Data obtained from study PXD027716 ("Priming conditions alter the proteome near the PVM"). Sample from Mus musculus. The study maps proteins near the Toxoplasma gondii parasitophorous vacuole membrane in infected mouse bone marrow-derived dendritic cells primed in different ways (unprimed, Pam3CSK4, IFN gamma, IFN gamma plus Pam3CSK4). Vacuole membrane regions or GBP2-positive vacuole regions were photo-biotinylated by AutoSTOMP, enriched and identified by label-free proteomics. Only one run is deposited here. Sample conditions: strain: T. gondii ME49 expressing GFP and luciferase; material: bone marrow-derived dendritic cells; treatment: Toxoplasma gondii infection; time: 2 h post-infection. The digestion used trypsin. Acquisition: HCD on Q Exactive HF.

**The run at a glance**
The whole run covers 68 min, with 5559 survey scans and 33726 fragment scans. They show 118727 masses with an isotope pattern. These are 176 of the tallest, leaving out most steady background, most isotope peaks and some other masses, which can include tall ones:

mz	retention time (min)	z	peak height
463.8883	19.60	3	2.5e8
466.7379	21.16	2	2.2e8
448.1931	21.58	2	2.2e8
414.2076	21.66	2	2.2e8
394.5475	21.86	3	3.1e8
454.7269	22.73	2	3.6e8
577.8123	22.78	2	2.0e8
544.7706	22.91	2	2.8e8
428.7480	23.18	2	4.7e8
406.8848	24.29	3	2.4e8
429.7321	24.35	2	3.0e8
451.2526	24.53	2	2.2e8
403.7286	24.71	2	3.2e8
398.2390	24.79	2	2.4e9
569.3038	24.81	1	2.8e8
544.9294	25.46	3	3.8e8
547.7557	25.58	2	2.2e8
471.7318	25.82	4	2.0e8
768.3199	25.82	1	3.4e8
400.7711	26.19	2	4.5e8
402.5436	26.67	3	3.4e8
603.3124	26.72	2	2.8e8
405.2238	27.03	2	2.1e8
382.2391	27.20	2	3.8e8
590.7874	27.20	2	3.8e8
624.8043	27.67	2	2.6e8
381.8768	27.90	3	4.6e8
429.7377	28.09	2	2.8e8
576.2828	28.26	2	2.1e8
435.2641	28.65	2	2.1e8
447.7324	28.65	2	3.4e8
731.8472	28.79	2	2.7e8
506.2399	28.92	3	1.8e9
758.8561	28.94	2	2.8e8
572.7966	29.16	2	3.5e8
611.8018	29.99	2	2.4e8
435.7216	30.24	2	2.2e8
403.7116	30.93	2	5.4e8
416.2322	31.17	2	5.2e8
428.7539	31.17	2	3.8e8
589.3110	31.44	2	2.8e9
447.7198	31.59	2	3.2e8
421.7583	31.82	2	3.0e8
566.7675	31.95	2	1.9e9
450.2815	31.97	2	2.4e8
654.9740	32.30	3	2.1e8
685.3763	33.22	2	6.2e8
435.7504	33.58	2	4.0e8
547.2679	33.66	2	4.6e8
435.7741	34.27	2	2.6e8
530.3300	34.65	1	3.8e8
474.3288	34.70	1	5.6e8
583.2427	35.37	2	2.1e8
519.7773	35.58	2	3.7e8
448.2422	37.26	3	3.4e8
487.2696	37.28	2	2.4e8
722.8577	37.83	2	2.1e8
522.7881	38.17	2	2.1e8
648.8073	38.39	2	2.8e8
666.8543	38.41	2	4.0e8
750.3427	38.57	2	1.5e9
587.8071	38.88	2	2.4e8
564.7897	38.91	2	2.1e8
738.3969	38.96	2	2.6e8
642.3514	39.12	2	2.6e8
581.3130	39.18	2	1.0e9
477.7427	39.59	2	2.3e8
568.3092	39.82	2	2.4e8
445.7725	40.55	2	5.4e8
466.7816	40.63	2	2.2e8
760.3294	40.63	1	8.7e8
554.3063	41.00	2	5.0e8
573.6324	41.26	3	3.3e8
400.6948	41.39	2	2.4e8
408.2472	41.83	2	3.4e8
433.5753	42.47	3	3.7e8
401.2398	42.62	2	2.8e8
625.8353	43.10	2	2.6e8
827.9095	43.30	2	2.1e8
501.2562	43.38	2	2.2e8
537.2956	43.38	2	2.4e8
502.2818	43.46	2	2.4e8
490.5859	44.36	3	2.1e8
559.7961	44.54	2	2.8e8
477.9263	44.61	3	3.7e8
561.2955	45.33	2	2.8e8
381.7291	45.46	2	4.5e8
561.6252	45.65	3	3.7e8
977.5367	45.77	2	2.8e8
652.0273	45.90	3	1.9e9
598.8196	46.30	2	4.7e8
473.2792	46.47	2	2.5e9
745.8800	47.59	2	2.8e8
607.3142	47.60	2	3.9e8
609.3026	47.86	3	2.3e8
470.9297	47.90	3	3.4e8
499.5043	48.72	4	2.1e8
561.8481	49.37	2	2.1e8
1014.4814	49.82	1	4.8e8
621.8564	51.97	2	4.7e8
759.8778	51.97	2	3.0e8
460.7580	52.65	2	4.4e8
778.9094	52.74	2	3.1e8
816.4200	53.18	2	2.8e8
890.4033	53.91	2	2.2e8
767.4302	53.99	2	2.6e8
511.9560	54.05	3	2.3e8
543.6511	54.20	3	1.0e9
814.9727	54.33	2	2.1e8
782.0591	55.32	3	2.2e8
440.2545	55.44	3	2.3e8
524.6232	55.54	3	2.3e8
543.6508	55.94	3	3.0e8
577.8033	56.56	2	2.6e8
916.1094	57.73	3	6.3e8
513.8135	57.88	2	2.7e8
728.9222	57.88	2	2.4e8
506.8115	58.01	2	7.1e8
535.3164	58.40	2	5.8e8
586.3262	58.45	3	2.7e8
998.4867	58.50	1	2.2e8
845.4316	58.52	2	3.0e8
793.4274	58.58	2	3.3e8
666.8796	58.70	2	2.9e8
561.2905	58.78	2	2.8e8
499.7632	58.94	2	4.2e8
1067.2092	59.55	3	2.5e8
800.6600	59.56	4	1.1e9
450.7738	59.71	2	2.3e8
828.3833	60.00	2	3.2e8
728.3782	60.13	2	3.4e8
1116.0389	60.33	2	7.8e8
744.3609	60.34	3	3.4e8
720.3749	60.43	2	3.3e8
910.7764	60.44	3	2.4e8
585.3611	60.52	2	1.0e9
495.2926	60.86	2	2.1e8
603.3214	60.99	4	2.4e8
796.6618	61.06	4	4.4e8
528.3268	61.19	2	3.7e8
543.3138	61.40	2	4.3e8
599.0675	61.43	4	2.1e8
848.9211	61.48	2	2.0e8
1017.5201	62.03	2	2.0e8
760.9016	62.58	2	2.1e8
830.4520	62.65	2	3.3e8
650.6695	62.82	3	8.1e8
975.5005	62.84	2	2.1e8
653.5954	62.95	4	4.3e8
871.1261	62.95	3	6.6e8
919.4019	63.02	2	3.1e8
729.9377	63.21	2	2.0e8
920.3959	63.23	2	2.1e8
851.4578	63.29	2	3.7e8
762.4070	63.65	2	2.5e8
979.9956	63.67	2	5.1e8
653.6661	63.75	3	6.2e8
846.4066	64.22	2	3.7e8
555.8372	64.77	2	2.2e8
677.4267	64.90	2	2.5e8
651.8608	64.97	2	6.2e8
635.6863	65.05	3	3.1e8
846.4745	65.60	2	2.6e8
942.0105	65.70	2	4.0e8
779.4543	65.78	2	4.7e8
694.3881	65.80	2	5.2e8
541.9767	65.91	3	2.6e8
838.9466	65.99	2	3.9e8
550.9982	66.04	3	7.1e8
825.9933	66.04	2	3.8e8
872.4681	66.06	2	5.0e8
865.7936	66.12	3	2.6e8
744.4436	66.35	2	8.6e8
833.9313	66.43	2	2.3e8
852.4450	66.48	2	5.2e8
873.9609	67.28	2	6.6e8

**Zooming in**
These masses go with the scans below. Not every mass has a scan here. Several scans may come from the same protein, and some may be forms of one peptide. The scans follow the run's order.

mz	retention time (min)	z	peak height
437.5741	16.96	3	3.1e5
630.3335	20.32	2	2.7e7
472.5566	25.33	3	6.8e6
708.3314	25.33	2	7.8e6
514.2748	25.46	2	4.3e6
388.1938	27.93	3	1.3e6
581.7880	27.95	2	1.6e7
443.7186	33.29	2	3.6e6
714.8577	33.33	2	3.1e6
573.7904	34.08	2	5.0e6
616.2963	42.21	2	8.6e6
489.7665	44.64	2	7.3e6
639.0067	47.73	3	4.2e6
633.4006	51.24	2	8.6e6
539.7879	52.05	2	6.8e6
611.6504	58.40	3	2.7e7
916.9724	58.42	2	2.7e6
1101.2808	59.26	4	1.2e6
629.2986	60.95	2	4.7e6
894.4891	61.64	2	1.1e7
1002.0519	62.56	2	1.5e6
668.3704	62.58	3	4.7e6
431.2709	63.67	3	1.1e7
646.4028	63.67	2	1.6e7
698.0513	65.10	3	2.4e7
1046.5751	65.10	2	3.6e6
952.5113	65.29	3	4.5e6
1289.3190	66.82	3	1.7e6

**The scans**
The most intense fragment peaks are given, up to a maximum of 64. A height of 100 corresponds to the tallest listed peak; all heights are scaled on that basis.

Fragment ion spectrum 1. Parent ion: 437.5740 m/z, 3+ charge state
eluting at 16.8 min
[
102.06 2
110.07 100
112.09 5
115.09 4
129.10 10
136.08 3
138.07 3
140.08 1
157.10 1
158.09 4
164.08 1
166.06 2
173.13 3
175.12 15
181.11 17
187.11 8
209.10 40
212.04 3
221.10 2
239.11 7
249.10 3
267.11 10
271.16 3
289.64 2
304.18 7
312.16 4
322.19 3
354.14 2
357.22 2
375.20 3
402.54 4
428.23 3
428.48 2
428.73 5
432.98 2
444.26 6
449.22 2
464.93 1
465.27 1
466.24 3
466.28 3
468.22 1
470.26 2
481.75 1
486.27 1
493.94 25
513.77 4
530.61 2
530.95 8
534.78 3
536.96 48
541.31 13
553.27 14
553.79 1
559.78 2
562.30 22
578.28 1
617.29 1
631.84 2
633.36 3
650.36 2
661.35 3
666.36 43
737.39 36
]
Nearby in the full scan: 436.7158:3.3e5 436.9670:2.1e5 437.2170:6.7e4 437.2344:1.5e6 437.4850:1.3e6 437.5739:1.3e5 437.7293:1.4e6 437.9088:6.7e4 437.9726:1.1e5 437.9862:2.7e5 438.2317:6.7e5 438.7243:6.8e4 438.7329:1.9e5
Top candidate: RHGAPAAPSPPPR
Estimated probability: 0.45
Source protein: TBC1 domain family member 10B (Tbc1d10b, Q8BHL3), if the peptide is right
Assignments: 110.07 is imm. H; 112.09 is imm. R-NH3; 158.09 is y1-NH3; 175.12 is y1; 466.28 is y4; 633.36 is a7; 650.36 is y6; 661.35 is b7
Probably mixed in: HALSAGYR (2+), giving 209.10 is b2; 322.19 is b3; 466.24 is y4; 553.27 is y5; 666.36 is y6; 737.39 is y7

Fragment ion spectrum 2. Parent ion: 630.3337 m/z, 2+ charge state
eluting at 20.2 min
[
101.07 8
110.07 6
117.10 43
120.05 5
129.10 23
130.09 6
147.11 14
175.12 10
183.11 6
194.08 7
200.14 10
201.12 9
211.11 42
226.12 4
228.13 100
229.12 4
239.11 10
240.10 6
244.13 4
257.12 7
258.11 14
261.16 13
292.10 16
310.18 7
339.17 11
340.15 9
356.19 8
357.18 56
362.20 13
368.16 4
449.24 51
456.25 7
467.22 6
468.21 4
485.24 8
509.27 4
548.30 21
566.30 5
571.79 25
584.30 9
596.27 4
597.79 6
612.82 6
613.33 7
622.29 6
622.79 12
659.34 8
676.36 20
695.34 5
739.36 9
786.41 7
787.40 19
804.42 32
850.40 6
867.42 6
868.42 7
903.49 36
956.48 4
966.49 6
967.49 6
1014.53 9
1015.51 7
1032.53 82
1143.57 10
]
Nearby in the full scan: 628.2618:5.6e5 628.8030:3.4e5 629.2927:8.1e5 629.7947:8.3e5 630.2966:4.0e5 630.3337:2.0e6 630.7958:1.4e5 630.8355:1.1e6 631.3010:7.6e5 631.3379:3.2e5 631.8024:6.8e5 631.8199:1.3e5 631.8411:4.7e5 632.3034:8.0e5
Top candidate: VQEVQQVSTNK
Estimated probability: 0.99
Source protein: Fatty acid synthase (Fasn, P19096)
Assignments: 101.07 is imm. Q; 129.10 is y1-H2O; 130.09 is y1-NH3; 147.11 is y1; 200.14 is a2; 201.12 is int(EV-CO); 211.11 is b2-NH3; 228.13 is b2; 229.12 is int(EV); 240.10 is int(QE-H2O); 244.13 is y2-NH3; 257.12 is int(QQ); 258.11 is int(QE); 261.16 is y2; 339.17 is b3-H2O; 340.15 is b3-NH3; 356.19 is int(VQQ); 357.18 is b3; 362.20 is y3; 449.24 is y4; 456.25 is b4; 485.24 is int(QEVQ); 548.30 is y5; 566.30 is b5-H2O; 571.79 is y10-H2O²⁺; 584.30 is b5; 659.34 is y6-NH3; 676.36 is y6; 695.34 is b6-NH3; 786.41 is y7-H2O; 787.40 is y7-NH3; 804.42 is y7; 903.49 is y8; 1014.53 is y9-H2O; 1015.51 is y9-NH3; 1032.53 is y9; 1143.57 is y10-NH3
Probably mixed in: SGM[Oxidation]VQTEAQYK (2+), giving 292.10 is b3; 310.18 is y2; 509.27 is y4; 739.36 is y6; 867.42 is y7; 966.49 is y8

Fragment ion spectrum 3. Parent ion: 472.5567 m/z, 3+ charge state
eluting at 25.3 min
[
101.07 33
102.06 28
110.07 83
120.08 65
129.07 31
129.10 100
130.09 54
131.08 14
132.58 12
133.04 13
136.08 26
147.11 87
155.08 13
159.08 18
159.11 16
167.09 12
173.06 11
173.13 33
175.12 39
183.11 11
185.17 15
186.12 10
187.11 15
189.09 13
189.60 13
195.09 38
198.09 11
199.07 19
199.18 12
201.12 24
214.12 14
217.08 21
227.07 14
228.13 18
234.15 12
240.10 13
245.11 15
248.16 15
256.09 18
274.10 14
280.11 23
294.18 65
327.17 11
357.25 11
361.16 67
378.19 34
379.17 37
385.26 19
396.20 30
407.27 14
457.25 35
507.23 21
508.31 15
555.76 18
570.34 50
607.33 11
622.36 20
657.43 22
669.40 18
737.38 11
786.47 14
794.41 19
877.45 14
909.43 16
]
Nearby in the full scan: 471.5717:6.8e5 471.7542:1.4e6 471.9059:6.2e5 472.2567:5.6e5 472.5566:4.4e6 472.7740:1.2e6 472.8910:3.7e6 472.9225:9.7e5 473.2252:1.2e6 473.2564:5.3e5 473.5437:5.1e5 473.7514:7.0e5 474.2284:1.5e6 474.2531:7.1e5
Top candidate: HGPSQDGDNTIFK
Estimated probability: 0.99
Source protein: Interferon regulatory factor 5 (Irf5, P56477)
Assignments: 101.07 is imm. Q; 110.07 is imm. H; 120.08 is imm. F; 129.10 is y1-H2O; 130.09 is y1-NH3; 147.11 is y1; 195.09 is b2; 245.11 is b5-H2O²⁺; 294.18 is y2; 361.16 is b4-H2O; 379.17 is b4; 407.27 is y3; 507.23 is b5; 508.31 is y4; 622.36 is y5; 737.38 is y6; 794.41 is y7; 909.43 is y8

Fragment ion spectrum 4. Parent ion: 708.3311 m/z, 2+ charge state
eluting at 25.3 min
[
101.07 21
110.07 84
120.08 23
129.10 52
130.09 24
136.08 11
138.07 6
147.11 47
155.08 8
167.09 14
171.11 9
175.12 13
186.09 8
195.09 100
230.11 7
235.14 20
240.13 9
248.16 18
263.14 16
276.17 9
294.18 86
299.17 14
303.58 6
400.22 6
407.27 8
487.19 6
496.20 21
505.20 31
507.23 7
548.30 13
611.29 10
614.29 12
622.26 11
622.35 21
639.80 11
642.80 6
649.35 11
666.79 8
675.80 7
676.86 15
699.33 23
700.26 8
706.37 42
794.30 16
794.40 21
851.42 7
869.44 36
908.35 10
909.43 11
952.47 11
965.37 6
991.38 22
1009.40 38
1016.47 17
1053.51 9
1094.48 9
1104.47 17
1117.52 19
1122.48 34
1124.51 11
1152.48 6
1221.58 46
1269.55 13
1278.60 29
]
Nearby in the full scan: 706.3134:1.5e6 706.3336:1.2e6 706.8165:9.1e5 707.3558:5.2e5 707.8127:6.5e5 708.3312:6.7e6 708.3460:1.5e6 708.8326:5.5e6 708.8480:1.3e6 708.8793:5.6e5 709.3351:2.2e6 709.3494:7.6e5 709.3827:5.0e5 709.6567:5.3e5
Same neutral mass as scan 3, in a different charge state and at about the same time. The peaks in common include scan 3's b2, b5, y1, y2, y3, y5, y7 and y8.
Top candidate: HGPSQDGDNTIFK
Estimated probability: 0.99
Source protein: Interferon regulatory factor 5 (Irf5, P56477)
Assignments: 101.07 is imm. Q; 110.07 is imm. H; 120.08 is imm. F; 129.10 is y1-H2O; 130.09 is y1-NH3; 147.11 is y1; 155.08 is int(GP); 167.09 is a2; 195.09 is b2; 276.17 is y2-H2O; 294.18 is y2; 407.27 is y3; 496.20 is b10-H2O²⁺; 505.20 is b10²⁺; 507.23 is b5; 611.29 is y11²⁺; 622.26 is b6; 622.35 is y5; 639.80 is y12²⁺; 699.33 is p-H2O²⁺; 794.30 is b8; 794.40 is y7; 908.35 is b9; 909.43 is y8; 991.38 is b10-H2O; 1009.40 is b10; 1094.48 is a11; 1104.47 is b11-H2O; 1122.48 is b11; 1124.51 is y10; 1221.58 is y11; 1269.55 is b12; 1278.60 is y12
Probably mixed in: IGQTM[Oxidation]YGTGSGVTK (2+), giving 171.11 is b2; 248.16 is y2; 299.17 is b3; 400.22 is b4; 548.30 is y6; 649.35 is y7; 706.37 is y8; 869.44 is y9; 1016.47 is y10; 1117.52 is y11

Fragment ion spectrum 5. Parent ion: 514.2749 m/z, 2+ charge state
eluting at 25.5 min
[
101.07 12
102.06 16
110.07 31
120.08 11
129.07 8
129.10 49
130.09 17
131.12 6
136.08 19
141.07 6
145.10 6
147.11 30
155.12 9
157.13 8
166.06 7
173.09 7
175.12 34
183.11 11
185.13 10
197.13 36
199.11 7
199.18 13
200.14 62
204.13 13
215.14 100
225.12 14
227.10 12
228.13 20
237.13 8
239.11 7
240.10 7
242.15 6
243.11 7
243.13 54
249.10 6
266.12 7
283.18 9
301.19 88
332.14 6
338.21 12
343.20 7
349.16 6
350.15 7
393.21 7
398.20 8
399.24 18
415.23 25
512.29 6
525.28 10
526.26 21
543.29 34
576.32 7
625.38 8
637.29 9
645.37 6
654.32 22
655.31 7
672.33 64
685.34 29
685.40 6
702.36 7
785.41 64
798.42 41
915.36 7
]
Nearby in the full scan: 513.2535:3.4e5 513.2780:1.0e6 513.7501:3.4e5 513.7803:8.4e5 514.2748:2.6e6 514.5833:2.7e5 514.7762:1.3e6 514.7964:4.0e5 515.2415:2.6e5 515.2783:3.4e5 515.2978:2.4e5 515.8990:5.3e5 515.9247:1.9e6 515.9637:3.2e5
Top candidate: ELLEQNPGK
Estimated probability: 0.99
Source protein: TBC1 domain family member 10B (Tbc1d10b, Q8BHL3)
Assignments: 101.07 is imm. Q; 102.06 is a1; 129.10 is y1-H2O; 130.09 is y1-NH3; 147.11 is y1; 204.13 is y2; 215.14 is a2; 225.12 is b2-H2O; 243.11 is int(QN); 243.13 is b2; 283.18 is y3-H2O; 301.19 is y3; 338.21 is b3-H2O; 393.21 is y7²⁺; 398.20 is y4-NH3; 415.23 is y4; 526.26 is y5-NH3; 543.29 is y5; 654.32 is y6-H2O; 655.31 is y6-NH3; 672.33 is y6; 785.41 is y7

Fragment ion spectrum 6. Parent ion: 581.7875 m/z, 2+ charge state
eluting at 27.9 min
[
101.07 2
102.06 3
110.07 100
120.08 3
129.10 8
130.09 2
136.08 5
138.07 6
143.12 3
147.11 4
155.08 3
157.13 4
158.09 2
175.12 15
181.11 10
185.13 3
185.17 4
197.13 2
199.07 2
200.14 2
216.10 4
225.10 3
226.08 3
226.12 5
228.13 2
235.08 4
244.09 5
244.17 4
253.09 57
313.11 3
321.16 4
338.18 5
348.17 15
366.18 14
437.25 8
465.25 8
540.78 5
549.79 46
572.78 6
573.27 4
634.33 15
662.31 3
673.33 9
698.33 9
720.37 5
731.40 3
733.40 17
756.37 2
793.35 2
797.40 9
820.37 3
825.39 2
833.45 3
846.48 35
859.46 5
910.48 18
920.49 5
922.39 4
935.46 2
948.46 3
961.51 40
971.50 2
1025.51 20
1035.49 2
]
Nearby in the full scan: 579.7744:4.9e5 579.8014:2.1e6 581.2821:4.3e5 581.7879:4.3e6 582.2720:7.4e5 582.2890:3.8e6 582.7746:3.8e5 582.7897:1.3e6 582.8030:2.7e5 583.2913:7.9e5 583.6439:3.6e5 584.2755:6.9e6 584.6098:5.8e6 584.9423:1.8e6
Top candidate: HDLVM[Oxidation]NVYR
Estimated probability: 0.99
Source protein: Fatty acid synthase (Fasn, P19096)
Assignments: 110.07 is imm. H; 136.08 is imm. Y; 158.09 is y1-NH3; 175.12 is y1; 225.10 is a2; 235.08 is b2-H2O; 253.09 is b2; 321.16 is y2-NH3; 338.18 is y2; 348.17 is b3-H2O; 366.18 is b3; 437.25 is y3; 465.25 is b4; 549.79 is p-CH4SO²⁺; 572.78 is p-H2O²⁺; 573.27 is p-NH3²⁺; 634.33 is y5-CH4SO; 698.33 is y5; 733.40 is y6-CH4SO; 797.40 is y6; 825.39 is b7; 846.48 is y7-CH4SO; 910.48 is y7; 961.51 is y8-CH4SO; 1025.51 is y8

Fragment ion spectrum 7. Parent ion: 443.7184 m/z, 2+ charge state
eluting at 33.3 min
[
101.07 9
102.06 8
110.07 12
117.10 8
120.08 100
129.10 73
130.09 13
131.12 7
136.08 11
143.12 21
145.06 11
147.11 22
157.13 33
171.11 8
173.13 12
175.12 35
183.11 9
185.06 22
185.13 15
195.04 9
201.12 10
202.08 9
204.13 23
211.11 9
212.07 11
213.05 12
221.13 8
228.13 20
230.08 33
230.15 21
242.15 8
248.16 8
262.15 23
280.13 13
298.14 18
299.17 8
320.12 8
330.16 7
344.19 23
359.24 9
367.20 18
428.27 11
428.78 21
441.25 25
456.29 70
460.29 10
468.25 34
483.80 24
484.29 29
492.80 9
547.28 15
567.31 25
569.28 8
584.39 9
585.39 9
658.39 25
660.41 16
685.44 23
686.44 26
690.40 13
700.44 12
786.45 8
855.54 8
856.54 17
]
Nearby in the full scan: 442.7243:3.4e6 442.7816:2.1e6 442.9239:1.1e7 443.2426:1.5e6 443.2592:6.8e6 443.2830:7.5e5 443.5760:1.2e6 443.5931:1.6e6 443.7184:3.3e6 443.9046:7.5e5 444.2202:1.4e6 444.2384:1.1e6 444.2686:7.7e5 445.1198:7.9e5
Top candidate: DGFVTYGK
Estimated probability: 0.99
Source protein: Macrophage mannose receptor 1 (Mrc1, Q61830)
Assignments: 120.08 is imm. F; 129.10 is y1-H2O; 130.09 is y1-NH3; 136.08 is imm. Y; 145.06 is a2; 147.11 is y1; 204.13 is y2; 320.12 is b3; 367.20 is y3; 468.25 is y4; 567.31 is y5

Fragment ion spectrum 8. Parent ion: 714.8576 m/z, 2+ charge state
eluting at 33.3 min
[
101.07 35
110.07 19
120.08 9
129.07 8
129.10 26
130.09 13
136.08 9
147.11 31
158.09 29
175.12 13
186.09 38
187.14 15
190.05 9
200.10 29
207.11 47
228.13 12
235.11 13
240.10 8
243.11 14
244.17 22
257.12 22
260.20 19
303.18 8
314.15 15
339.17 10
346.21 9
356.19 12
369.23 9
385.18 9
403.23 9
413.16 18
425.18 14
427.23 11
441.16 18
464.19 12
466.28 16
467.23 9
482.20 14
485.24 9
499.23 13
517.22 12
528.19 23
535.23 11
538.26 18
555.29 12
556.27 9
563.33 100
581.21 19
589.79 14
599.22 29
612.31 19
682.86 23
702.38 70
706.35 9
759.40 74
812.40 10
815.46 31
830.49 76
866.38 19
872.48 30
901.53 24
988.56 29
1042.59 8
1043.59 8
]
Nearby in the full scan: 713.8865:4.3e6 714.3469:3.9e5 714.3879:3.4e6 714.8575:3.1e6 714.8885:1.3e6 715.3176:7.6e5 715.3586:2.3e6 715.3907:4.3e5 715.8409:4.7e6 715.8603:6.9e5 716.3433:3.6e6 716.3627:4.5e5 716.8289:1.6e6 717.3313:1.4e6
Top candidate: [Acetyl]-M[Oxidation]NHSAPGIPPPPR
Estimated probability: 0.99
Source protein: Interferon regulatory factor 5 (Irf5, P56477)
Assignments: 110.07 is imm. H; 158.09 is y1-NH3; 175.12 is y1; 190.05 is b1; 240.10 is b2-CH4SO; 369.23 is y3; 413.16 is a3; 425.18 is b8-NH3²⁺; 441.16 is b3; 464.19 is b4-CH4SO; 466.28 is y4; 528.19 is b4; 535.23 is b5-CH4SO; 563.33 is y5; 581.21 is b5-H2O; 599.22 is b5; 682.86 is p-CH4SO²⁺; 706.35 is p-NH3²⁺; 830.49 is y8; 866.38 is b8; 901.53 is y9; 988.56 is y10

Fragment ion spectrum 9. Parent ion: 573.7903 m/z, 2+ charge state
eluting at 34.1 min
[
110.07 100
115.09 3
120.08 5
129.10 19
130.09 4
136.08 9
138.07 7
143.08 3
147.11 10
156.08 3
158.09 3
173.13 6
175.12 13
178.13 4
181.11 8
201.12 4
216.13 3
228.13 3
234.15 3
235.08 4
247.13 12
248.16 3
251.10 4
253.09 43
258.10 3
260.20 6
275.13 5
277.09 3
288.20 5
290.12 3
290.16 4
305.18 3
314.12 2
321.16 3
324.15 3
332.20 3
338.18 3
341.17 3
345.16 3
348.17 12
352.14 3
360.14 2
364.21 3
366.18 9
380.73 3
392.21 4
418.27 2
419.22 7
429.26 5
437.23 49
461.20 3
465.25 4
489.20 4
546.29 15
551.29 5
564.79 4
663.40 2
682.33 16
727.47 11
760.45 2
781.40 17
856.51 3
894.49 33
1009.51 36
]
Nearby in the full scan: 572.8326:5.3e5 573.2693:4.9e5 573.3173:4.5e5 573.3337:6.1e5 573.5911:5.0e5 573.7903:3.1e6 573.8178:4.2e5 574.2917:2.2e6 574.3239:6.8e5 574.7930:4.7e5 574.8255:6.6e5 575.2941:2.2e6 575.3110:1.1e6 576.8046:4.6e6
Against scan 6, this peptide measures about 15.99 Da lighter. Recurring here: that scan's b2, b3, b4, y1 and y2. Moved by the same mass: scan 6's y5 to 682.33, y6 to 781.40, y7 to 894.49, y8 to 1009.51.
Top candidate: HDLVMNVYR
Estimated probability: 0.99
Source protein: Fatty acid synthase (Fasn, P19096)
Assignments: 110.07 is imm. H; 136.08 is imm. Y; 158.09 is y1-NH3; 175.12 is y1; 235.08 is b2-H2O; 253.09 is b2; 321.16 is y2-NH3; 338.18 is y2; 345.16 is int(VMN); 348.17 is b3-H2O; 366.18 is b3; 465.25 is b4; 551.29 is y4; 564.79 is p-H2O²⁺; 682.33 is y5; 781.40 is y6; 894.49 is y7; 1009.51 is y8
Probably mixed in: AAM[Oxidation]EPIVISAK (2+), giving 143.08 is b2; 147.11 is y1; 290.12 is b3; 305.18 is y3; 418.27 is y4; 727.47 is y7; 856.51 is y8

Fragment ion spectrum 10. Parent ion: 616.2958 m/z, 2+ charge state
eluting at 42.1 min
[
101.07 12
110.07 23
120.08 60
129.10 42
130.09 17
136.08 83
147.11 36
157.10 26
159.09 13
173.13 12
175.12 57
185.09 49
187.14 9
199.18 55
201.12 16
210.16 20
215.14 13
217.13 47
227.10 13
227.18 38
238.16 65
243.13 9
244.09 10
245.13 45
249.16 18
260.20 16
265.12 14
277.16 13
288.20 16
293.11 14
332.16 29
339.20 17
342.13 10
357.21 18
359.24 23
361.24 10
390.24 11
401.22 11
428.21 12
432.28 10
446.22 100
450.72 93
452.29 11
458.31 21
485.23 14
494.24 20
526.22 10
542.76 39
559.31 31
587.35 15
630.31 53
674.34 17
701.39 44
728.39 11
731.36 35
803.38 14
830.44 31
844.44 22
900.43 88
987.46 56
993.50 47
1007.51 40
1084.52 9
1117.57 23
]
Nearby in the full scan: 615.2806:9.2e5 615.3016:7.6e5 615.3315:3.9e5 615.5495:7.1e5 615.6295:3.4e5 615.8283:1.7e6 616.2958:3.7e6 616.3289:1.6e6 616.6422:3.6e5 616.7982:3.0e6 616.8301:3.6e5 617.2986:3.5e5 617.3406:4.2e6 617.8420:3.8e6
Top candidate: FPSPEDIPSDK
Estimated probability: 0.99
Source protein: Interferon regulatory factor 5 (Irf5, P56477)
Assignments: 120.08 is imm. F; 129.10 is y1-H2O; 130.09 is y1-NH3; 147.11 is y1; 217.13 is a2; 245.13 is b2; 332.16 is b3; 342.13 is int(PED); 428.21 is y4-H2O; 446.22 is y4; 450.72 is y8²⁺; 485.23 is y9-H2O²⁺; 494.24 is y9²⁺; 526.22 is int(PSPED); 542.76 is y10²⁺; 559.31 is y5; 674.34 is y6; 803.38 is y7; 900.43 is y8; 987.46 is y9; 1084.52 is y10

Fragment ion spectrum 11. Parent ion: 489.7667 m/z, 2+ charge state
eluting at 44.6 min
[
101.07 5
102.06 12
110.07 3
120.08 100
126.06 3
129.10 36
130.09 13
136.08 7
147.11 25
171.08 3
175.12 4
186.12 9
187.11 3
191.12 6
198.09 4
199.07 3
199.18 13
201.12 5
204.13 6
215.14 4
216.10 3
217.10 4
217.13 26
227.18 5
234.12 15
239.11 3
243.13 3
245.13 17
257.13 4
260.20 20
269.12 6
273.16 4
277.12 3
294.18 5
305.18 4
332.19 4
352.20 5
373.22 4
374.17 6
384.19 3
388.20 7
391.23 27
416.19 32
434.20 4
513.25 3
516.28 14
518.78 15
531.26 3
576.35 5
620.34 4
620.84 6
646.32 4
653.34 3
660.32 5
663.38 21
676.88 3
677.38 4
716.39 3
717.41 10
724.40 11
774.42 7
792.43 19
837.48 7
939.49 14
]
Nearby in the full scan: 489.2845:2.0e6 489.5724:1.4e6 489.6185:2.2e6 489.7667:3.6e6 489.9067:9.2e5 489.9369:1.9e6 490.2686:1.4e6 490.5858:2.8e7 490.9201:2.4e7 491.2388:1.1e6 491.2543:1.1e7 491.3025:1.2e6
Top candidate: NFGDLATIK
Estimated probability: 0.90
Source protein: Macrophage mannose receptor 1 (Mrc1, Q61830)
Assignments: 120.08 is imm. F; 129.10 is y1-H2O; 130.09 is y1-NH3; 147.11 is y1; 234.12 is a2; 260.20 is y2; 717.41 is y7
Probably mixed in: QSAFPFESGKPFK (3+), giving 216.10 is b2; 294.18 is y2; 391.23 is y3; 434.20 is b4; 531.26 is b5; 576.35 is y5; 663.38 is y6; 792.43 is y7; 939.49 is y8

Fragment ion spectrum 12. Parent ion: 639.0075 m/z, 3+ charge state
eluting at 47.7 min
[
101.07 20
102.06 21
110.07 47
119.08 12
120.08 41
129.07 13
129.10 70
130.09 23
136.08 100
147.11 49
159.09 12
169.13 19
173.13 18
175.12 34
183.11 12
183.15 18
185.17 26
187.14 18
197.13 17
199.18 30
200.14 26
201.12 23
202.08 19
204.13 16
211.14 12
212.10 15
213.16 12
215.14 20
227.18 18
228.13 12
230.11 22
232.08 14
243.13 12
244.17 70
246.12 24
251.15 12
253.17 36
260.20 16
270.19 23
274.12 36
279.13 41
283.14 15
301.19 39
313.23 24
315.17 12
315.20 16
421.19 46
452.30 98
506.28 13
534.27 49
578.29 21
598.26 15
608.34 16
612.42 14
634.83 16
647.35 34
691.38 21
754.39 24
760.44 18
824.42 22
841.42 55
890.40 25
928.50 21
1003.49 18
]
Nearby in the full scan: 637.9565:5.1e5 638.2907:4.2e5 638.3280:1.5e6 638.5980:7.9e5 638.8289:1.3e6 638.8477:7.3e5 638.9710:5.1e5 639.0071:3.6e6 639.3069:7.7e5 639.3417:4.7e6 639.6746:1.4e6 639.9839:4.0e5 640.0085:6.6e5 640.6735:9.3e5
Top candidate: IRC[Trioxidation]ILLSNLSNTSHAPK
Estimated probability: 0.90
Source protein: Fatty acid synthase (Fasn, P19096)
Assignments: 110.07 is imm. H; 129.10 is y1-H2O; 130.09 is y1-NH3; 147.11 is y1; 244.17 is y2; 253.17 is b2-NH3; 270.19 is b2; 315.17 is int(LSN); 315.20 is y3; 421.19 is b3; 506.28 is a4; 534.27 is b4; 578.29 is y11²⁺; 634.83 is y12²⁺; 647.35 is b5; 691.38 is y13²⁺; 754.39 is y7; 760.44 is b6; 841.42 is y8

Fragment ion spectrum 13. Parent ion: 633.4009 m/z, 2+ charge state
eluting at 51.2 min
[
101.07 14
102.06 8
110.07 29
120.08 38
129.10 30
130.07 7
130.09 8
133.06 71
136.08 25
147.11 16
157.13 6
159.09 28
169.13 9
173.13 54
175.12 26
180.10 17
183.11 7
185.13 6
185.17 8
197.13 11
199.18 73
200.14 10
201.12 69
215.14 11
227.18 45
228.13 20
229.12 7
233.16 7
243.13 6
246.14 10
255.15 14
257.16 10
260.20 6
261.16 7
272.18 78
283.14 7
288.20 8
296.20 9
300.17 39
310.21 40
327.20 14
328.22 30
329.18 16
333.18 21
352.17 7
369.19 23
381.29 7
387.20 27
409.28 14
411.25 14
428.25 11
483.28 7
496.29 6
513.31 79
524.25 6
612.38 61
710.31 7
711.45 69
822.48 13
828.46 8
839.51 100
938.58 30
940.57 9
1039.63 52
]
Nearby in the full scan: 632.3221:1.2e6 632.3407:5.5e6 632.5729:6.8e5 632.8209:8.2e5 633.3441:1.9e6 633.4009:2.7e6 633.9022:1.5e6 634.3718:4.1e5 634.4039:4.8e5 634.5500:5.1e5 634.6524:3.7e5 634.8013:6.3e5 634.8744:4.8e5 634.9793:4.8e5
Top candidate: LITVQVVPVAAR
Estimated probability: 0.99
Source protein: Interferon regulatory factor 5 (Irf5, P56477)
Assignments: 101.07 is imm. Q; 169.13 is int(VP-CO); 173.13 is int(TV-CO); 175.12 is y1; 183.11 is int(TV-H2O); 197.13 is int(VP); 199.18 is a2; 200.14 is int(VQ-CO); 201.12 is int(TV); 215.14 is int(IT); 227.18 is b2; 228.13 is int(VQ); 296.20 is int(VVP); 310.21 is b3-H2O; 327.20 is int(VQV); 328.22 is b3; 329.18 is int(TVQ); 409.28 is b4-H2O; 428.25 is int(TVQV); 496.29 is y5-NH3; 513.31 is y5; 612.38 is y6; 711.45 is y7; 822.48 is y8-NH3; 839.51 is y8; 938.58 is y9; 1039.63 is y10

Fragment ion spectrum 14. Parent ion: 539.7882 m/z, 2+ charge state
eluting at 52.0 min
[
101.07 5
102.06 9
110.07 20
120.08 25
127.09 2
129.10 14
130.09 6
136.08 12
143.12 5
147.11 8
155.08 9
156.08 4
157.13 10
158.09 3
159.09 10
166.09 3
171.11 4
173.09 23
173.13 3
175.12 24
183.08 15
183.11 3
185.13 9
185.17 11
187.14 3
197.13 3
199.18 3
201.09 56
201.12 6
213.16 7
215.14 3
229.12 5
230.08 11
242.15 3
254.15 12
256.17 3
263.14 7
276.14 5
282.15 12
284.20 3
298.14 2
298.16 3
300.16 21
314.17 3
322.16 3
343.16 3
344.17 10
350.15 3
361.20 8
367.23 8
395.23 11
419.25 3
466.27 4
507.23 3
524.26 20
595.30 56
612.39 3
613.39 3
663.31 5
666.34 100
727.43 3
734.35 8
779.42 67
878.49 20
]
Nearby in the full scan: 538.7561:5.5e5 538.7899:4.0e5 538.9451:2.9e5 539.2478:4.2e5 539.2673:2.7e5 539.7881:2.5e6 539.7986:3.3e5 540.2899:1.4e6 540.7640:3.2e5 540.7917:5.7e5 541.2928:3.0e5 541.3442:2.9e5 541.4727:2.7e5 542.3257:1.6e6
Top candidate: EAVLAAYWR
Estimated probability: 0.99
Source protein: Fatty acid synthase (Fasn, P19096)
Assignments: 102.06 is a1; 136.08 is imm. Y; 143.12 is int(AV-CO); 157.13 is int(LA-CO); 158.09 is y1-NH3; 159.09 is imm. W; 171.11 is int(AV); 173.09 is a2; 175.12 is y1; 183.08 is b2-H2O; 185.13 is int(LA); 185.17 is int(VL-CO); 201.09 is b2; 213.16 is int(VL); 256.17 is int(LAA); 282.15 is b3-H2O; 284.20 is int(AVL); 300.16 is b3; 322.16 is int(YW-CO); 344.17 is y2-NH3; 350.15 is int(YW); 361.20 is y2; 395.23 is b4-H2O; 466.27 is b5-H2O; 507.23 is y3-NH3; 524.26 is y3; 595.30 is y4; 666.34 is y5; 779.42 is y6; 878.49 is y7
Probably mixed in: DNLAEDIMR (2+), giving 230.08 is b2; 343.16 is b3; 419.25 is y3; 663.31 is y5; 734.35 is y6

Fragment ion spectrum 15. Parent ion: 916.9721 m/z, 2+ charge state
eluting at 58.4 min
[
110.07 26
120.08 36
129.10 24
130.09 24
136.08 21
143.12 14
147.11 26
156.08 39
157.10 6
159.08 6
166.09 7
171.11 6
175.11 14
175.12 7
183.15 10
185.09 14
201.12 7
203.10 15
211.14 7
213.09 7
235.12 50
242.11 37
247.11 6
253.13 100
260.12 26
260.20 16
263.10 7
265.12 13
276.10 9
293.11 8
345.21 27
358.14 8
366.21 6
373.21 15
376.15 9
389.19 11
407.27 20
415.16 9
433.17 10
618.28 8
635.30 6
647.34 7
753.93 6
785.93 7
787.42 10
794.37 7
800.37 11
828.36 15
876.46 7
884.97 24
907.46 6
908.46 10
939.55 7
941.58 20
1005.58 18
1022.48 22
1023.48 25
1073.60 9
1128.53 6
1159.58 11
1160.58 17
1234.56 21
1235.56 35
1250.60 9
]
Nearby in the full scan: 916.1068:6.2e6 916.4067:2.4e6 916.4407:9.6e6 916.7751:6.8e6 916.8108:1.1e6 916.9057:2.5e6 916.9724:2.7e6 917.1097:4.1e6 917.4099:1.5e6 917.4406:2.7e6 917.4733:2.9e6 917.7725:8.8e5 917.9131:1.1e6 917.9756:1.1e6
Top candidate: FDLSNNHPLGM[Oxidation]AIFLK
Estimated probability: 0.90
Source protein: Fatty acid synthase (Fasn, P19096)
Assignments: 110.07 is imm. H; 120.08 is imm. F; 129.10 is y1-H2O; 130.09 is y1-NH3; 147.11 is y1; 260.20 is y2; 263.10 is b2; 276.10 is int(GM[Oxidation]A); 389.19 is int(LGM[Oxidation]A); 407.27 is y3; 753.93 is y14-CH4SO²⁺; 785.93 is y14²⁺; 800.37 is a7; 828.36 is b7; 884.97 is p-CH4SO²⁺; 908.46 is p-NH3²⁺; 941.58 is y9-CH4SO; 1005.58 is y9

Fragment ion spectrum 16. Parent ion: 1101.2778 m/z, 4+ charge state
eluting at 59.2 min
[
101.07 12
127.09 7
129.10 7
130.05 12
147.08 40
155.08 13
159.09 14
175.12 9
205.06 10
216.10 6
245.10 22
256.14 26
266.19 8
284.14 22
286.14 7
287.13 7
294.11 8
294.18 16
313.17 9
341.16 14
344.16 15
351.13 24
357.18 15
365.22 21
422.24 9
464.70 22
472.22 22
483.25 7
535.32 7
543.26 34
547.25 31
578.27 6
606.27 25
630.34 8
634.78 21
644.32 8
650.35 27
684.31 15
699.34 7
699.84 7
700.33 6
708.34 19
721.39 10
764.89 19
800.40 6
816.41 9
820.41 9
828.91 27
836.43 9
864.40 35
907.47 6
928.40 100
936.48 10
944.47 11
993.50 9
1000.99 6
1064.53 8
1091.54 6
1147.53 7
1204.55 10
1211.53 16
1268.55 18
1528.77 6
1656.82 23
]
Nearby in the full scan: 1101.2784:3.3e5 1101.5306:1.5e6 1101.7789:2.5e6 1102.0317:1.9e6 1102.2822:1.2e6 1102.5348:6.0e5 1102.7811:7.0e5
Top candidate: ELHHLWQSQQQLQPM[Oxidation]VQAPPVAGLDASQGPWPM[Dioxidation]HPVGMQ
Estimated probability: 0.25
Runners-up: ELHHLWQSQQQLQPM[Oxidation]VQAPPVAGLDASQGPWPMHPVGM[Dioxidation]Q 0.10
Source protein: Interferon regulatory factor 5 (Irf5, P56477), if the peptide is right
Assignments, taking the likeliest candidate: 101.07 is imm. Q; 127.09 is int(GP-CO); 130.05 is y1-NH3; 147.08 is y1; 155.08 is int(GP); 159.09 is imm. W; 216.10 is int(QS); 245.10 is int(PM[Oxidation]); 256.14 is int(PW-CO); 284.14 is int(PW); 286.14 is int(GLD); 287.13 is int(ASQ); 294.18 is int(PPV); 341.16 is int(GPW); 344.16 is int(PM[Oxidation]V); 357.18 is int(AGLD); 365.22 is int(APPV); 422.24 is int(PPVAG); 464.70 is y8²⁺; 472.22 is int(QPM[Oxidation]V); 535.32 is int(PPVAGL); 543.26 is int(PM[Oxidation]VQA); 606.27 is y10²⁺; 630.34 is b5; 634.78 is y11²⁺; 644.32 is b10²⁺; 699.34 is b11-H2O²⁺; 699.84 is b11-NH3²⁺; 708.34 is b11²⁺; 764.89 is b12²⁺; 816.41 is b6; 820.41 is b13-NH3²⁺; 828.91 is b13²⁺; 928.40 is y8; 944.47 is b7; 1064.53 is b17²⁺; 1091.54 is b18-NH3²⁺; 1211.53 is y10; 1268.55 is y11; 1528.77 is b12; 1656.82 is b13

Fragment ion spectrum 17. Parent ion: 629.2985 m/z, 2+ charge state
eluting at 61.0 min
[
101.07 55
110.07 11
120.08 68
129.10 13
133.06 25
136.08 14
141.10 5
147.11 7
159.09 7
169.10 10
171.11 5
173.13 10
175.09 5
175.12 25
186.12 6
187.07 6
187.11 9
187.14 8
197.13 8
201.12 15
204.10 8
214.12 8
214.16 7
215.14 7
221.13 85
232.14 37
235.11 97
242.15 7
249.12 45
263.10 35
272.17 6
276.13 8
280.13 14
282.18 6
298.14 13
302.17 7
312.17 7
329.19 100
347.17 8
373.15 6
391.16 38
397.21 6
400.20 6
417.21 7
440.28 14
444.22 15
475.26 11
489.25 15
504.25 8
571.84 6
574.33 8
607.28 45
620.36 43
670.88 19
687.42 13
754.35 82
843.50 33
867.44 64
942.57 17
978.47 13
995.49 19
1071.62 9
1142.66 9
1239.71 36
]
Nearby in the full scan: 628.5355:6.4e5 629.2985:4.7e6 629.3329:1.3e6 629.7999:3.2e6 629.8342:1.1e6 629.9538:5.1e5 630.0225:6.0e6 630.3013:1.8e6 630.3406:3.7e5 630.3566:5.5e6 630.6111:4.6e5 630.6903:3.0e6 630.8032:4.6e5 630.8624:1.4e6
Top candidate: DFQLFYDGPR
Estimated probability: 0.99
Source protein: Interferon regulatory factor 5 (Irf5, P56477)
Assignments: 101.07 is imm. Q; 120.08 is imm. F; 136.08 is imm. Y; 175.12 is y1; 214.16 is int(QL-CO); 235.11 is a2; 242.15 is int(QL); 263.10 is b2; 272.17 is y2; 276.13 is int(FQ); 312.17 is y3-NH3; 329.19 is y3; 373.15 is b3-H2O; 391.16 is b3; 444.22 is y4; 489.25 is y8-H2O²⁺; 504.25 is b4; 607.28 is y5; 754.35 is y6; 867.44 is y7; 978.47 is y8-NH3; 995.49 is y8
Probably mixed in: TFVSITPAEVGVLVGKDR (3+), giving 249.12 is b2; 475.26 is y4; 574.33 is y5; 687.42 is y6; 843.50 is y8; 942.57 is y9; 1071.62 is y10; 1142.66 is y11; 1239.71 is y12

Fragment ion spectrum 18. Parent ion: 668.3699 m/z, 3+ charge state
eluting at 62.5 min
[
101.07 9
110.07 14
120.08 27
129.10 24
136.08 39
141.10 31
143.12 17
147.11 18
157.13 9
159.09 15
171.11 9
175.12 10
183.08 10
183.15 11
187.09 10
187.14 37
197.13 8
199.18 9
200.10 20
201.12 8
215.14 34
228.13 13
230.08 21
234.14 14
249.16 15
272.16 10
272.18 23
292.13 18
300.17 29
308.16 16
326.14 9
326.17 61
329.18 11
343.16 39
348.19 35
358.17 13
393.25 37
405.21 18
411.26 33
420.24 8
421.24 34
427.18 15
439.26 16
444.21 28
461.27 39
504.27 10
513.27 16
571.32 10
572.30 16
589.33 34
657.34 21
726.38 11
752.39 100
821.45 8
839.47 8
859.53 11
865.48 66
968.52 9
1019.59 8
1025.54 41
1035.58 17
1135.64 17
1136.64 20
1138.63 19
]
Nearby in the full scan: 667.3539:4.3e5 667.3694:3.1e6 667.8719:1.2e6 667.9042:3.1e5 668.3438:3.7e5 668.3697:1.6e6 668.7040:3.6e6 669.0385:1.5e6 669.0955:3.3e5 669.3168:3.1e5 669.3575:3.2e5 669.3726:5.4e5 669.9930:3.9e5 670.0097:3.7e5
Top candidate: LWNKDPLTGILYQINSK
Estimated probability: 0.99
Source protein: Macrophage mannose receptor 1 (Mrc1, Q61830)
Assignments: 101.07 is imm. Q; 129.10 is y1-H2O; 136.08 is imm. Y; 143.12 is int(GI-CO); 147.11 is y1; 159.09 is imm. W; 171.11 is int(GI); 187.14 is int(LT-CO); 197.13 is int(LT-H2O); 215.14 is int(LT); 228.13 is int(IN); 234.14 is y2; 272.16 is int(LTG); 272.18 is a2; 292.13 is int(YQ); 300.17 is b2; 326.17 is int(DPL); 348.19 is y3; 358.17 is int(NKD); 405.21 is int(LYQ); 461.27 is y4; 504.27 is b9-H2O²⁺; 513.27 is b9²⁺; 571.32 is y5-H2O; 572.30 is y5-NH3; 589.33 is y5; 657.34 is b5; 752.39 is y6; 865.48 is y7; 968.52 is b8; 1025.54 is b9; 1035.58 is y9; 1136.64 is y10; 1138.63 is b10

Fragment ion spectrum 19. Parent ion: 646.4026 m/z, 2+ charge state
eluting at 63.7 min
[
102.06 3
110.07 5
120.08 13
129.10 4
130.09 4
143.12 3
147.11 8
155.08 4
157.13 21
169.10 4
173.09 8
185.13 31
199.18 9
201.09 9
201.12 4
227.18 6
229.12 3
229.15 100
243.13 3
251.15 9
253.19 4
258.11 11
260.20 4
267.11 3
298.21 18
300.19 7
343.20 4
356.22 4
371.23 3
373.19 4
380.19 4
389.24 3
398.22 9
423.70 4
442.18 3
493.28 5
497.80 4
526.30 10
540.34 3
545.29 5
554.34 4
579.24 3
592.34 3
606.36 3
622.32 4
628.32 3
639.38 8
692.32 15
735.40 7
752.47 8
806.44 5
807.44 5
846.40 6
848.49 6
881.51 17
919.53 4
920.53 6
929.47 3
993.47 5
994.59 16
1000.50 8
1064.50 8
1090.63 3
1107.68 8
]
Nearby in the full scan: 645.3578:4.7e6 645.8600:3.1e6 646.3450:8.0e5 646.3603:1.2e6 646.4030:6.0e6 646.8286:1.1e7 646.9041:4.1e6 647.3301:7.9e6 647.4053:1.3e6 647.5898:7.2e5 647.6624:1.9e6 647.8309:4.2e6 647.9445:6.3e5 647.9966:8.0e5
Top candidate: ALLLEILHEIK
Estimated probability: 0.99
Source protein: ERO1-like protein alpha (Ero1a, Q8R180)
Assignments: 102.06 is imm. E; 110.07 is imm. H; 129.10 is y1-H2O; 130.09 is y1-NH3; 147.11 is y1; 157.13 is a2; 185.13 is b2; 260.20 is y2; 298.21 is b3; 356.22 is int(LLE); 371.23 is y3-H2O; 380.19 is int(LHE); 389.24 is y3; 493.28 is int(EILH); 497.80 is y8²⁺; 526.30 is y4; 540.34 is b5; 554.34 is y9²⁺; 639.38 is y5; 752.47 is y6; 881.51 is y7; 994.59 is y8; 1107.68 is y9
Probably mixed in: AEGLLDVFQAVK (2+), giving 201.09 is b2; 258.11 is b3; 592.34 is y5; 806.44 is y7; 919.53 is y8

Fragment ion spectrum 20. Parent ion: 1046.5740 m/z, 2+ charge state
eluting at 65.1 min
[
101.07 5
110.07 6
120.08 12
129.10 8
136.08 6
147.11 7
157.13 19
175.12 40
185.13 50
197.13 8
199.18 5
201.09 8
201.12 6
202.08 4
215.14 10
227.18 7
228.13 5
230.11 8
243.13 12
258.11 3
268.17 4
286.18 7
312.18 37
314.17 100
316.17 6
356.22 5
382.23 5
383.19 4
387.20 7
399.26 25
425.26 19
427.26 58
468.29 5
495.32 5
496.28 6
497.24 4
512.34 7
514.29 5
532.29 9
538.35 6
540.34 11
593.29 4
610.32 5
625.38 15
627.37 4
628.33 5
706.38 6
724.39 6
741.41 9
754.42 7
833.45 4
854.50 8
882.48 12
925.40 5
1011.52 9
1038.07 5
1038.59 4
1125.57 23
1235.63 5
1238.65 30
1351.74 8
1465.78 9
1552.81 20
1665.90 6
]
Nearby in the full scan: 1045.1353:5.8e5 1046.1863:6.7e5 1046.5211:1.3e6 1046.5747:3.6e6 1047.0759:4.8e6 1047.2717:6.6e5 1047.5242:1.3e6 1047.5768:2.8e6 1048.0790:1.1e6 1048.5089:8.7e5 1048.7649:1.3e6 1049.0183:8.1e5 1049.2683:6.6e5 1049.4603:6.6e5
Top candidate: LAEIISNILNEQESLIHR
Estimated probability: 0.99
Source protein: a variant or close relative of H2-M beta1 (H2-DMb1, Q31094)
Assignments: 101.07 is imm. Q; 110.07 is imm. H; 157.13 is a2; 175.12 is y1; 185.13 is b2; 199.18 is int(II-CO); 201.09 is int(AE); 201.12 is int(IS); 202.08 is int(SN); 215.14 is int(EI-CO); 227.18 is int(II); 228.13 is int(NI); 230.11 is int(EQ-CO); 243.13 is int(EI); 258.11 is int(EQ); 286.18 is a3; 312.18 is y2; 314.17 is b3; 356.22 is int(EII); 399.26 is a4; 425.26 is y3; 427.26 is b4; 512.34 is a5; 538.35 is y4; 540.34 is b5; 625.38 is y5; 627.37 is b6; 724.39 is b7-NH3; 741.41 is b7; 754.42 is y6; 833.45 is y14²⁺; 854.50 is b8; 882.48 is y7; 1011.52 is y8; 1038.07 is p-NH3²⁺; 1125.57 is y9; 1238.65 is y10; 1351.74 is y11; 1465.78 is y12; 1552.81 is y13; 1665.90 is y14

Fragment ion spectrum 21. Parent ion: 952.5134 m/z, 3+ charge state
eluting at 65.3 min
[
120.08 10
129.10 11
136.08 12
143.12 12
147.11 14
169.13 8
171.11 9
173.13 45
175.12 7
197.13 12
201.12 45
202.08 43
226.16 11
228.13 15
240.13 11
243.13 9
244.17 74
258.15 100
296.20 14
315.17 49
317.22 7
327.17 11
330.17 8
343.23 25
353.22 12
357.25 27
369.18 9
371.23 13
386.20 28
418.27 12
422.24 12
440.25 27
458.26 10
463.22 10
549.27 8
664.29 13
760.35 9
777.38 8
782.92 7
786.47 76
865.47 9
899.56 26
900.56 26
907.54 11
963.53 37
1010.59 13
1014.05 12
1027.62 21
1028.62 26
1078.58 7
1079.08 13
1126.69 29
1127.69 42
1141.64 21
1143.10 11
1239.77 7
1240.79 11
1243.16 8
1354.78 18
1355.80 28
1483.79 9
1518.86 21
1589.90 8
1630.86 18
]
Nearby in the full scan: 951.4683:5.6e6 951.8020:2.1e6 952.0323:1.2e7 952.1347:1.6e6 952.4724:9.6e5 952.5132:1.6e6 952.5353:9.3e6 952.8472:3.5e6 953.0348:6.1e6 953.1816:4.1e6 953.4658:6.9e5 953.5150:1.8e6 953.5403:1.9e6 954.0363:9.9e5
Top candidate: SLGLSLEETPVVFENVSFHQATILPK
Estimated probability: 0.99
Source protein: Fatty acid synthase (Fasn, P19096)
Assignments: 120.08 is imm. F; 129.10 is y1-H2O; 143.12 is int(LG-CO); 147.11 is y1; 169.13 is int(PV-CO); 171.11 is int(LG); 173.13 is a2; 197.13 is int(PV); 201.12 is b2; 226.16 is y2-H2O; 240.13 is b3-H2O; 243.13 is int(LE); 244.17 is y2; 258.15 is b3; 296.20 is int(PVV); 330.17 is int(SLE); 343.23 is a4; 353.22 is b4-H2O; 357.25 is y3; 371.23 is b4; 440.25 is b5-H2O; 458.26 is b5; 865.47 is y15²⁺; 907.54 is y8; 963.53 is y17²⁺; 1014.05 is y18²⁺; 1078.58 is y19²⁺; 1079.08 is y19²⁺ isotope; 1141.64 is y10; 1243.16 is y22²⁺; 1483.79 is y13; 1630.86 is y14
Probably mixed in: SNLAYDIVQLPTGLTGIK (2+), giving 202.08 is b2; 315.17 is b3; 317.22 is y3; 386.20 is b4; 418.27 is y4; 549.27 is b5; 664.29 is b6; 777.38 is b7; 786.47 is y8; 899.56 is y9; 1027.62 is y10; 1126.69 is y11; 1239.77 is y12

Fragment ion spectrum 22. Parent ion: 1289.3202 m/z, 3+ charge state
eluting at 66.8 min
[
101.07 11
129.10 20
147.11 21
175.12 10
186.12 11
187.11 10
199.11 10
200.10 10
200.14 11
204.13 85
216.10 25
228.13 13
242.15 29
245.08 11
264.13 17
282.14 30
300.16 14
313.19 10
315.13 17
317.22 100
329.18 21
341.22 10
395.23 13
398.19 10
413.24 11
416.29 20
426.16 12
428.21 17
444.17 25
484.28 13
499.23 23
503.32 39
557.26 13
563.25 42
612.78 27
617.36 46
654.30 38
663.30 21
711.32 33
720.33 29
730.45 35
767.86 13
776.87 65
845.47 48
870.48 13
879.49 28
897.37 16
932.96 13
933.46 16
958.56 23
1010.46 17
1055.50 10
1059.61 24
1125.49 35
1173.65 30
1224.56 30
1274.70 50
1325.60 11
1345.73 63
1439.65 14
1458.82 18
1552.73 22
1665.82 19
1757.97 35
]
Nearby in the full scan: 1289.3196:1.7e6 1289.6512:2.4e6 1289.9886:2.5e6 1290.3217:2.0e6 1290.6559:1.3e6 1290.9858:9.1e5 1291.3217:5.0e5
Top candidate: M[Oxidation]IHTPDADLDVTNILQADEPTTLATNTLDLNSVLGK
Estimated probability: 0.99
Source protein: Aminoacyl tRNA synthase complex-interacting multifunctional protein 2 (Aimp2, Q8R010)
Assignments: 101.07 is imm. Q; 129.10 is y1-H2O; 147.11 is y1; 186.12 is y2-H2O; 187.11 is y2-NH3; 199.11 is int(TP); 200.10 is int(QA); 200.14 is int(NI-CO); 204.13 is y2; 216.10 is int(TN); 228.13 is int(NI); 242.15 is int(LQ); 245.08 is int(DE); 300.16 is int(ADL); 313.19 is int(LQA); 315.13 is int(QAD); 317.22 is y3; 329.18 is int(TNI); 341.22 is int(NIL); 398.19 is b3; 413.24 is int(PTTL); 416.29 is y4; 428.21 is int(LQAD); 444.17 is int(QADE); 484.28 is int(PTTLA); 499.23 is b4; 503.32 is y5; 563.25 is b10²⁺; 612.78 is b11²⁺; 617.36 is y6; 654.30 is b12-H2O²⁺; 663.30 is b12²⁺; 711.32 is b6; 720.33 is b13²⁺; 730.45 is y7; 767.86 is b14-H2O²⁺; 776.87 is b14²⁺; 845.47 is y8; 870.48 is y17-H2O²⁺; 879.49 is y17²⁺; 932.96 is b17²⁺; 933.46 is b17²⁺ isotope; 958.56 is y9; 1010.46 is b9; 1059.61 is y10; 1125.49 is b10; 1173.65 is y11; 1224.56 is b11; 1274.70 is y12; 1325.60 is b12; 1345.73 is y13; 1439.65 is b13; 1458.82 is y14; 1552.73 is b14; 1665.82 is b15; 1757.97 is y17

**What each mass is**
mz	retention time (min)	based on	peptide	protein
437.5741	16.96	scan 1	RHGAPAAPSPPPR (only a guess)	Tbc1d10b, if the peptide is right
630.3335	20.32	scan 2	VQEVQQVSTNK	Fasn
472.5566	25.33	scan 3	HGPSQDGDNTIFK	Irf5
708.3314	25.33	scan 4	HGPSQDGDNTIFK	Irf5
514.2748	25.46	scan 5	ELLEQNPGK	Tbc1d10b
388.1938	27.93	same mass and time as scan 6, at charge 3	HDLVM[Oxidation]NVYR	Fasn
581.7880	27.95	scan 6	HDLVM[Oxidation]NVYR	Fasn
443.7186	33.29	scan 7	DGFVTYGK	Mrc1
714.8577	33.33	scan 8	[Acetyl]-M[Oxidation]NHSAPGIPPPPR	Irf5
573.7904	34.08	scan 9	HDLVMNVYR	Fasn
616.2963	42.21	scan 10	FPSPEDIPSDK	Irf5
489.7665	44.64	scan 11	NFGDLATIK	Mrc1
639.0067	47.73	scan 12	IRC[Trioxidation]ILLSNLSNTSHAPK	Fasn
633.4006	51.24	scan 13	LITVQVVPVAAR	Irf5
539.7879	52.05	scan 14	EAVLAAYWR	Fasn
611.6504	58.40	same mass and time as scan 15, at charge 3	FDLSNNHPLGM[Oxidation]AIFLK	Fasn
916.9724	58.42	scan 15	FDLSNNHPLGM[Oxidation]AIFLK	Fasn
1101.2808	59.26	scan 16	ELHHLWQSQQQLQPM[Oxidation]VQAPPVAGLDASQGPWPM[Dioxidation]HPVGMQ (only a guess)	Irf5, if the peptide is right
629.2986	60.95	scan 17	DFQLFYDGPR	Irf5
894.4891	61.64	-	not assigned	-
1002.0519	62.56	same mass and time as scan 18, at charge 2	LWNKDPLTGILYQINSK	Mrc1
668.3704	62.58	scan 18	LWNKDPLTGILYQINSK	Mrc1
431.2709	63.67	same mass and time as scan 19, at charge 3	ALLLEILHEIK	Ero1a
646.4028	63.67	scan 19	ALLLEILHEIK	Ero1a
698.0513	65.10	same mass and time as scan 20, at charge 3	LAEIISNILNEQESLIHR	a variant or close relative of H2-DMb1
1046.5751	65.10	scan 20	LAEIISNILNEQESLIHR	a variant or close relative of H2-DMb1
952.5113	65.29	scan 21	SLGLSLEETPVVFENVSFHQATILPK	Fasn
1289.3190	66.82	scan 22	M[Oxidation]IHTPDADLDVTNILQADEPTTLATNTLDLNSVLGK	Aimp2

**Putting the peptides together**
- Scans 2, 6, 9, 12, 14, 15 and 21: 6 peptides of Fatty acid synthase (Fasn, P19096). These scans cover residues 479-489, 598-606, 902-927, 1462-1478, 1492-1500 and 1765-1780 of its 2504 residues.
- Scans 3, 4, 8, 10, 13 and 17: 5 peptides of Interferon regulatory factor 5 (Irf5, P56477). These scans cover residues 1-13, 53-65, 99-108, 298-308 and 412-423 of its 497 residues. Scan 16 may belong here too.
- Scans 7, 11 and 18: 3 peptides of Macrophage mannose receptor 1 (Mrc1, Q61830). These scans cover residues 219-235, 831-839 and 1096-1103 of its 1456 residues.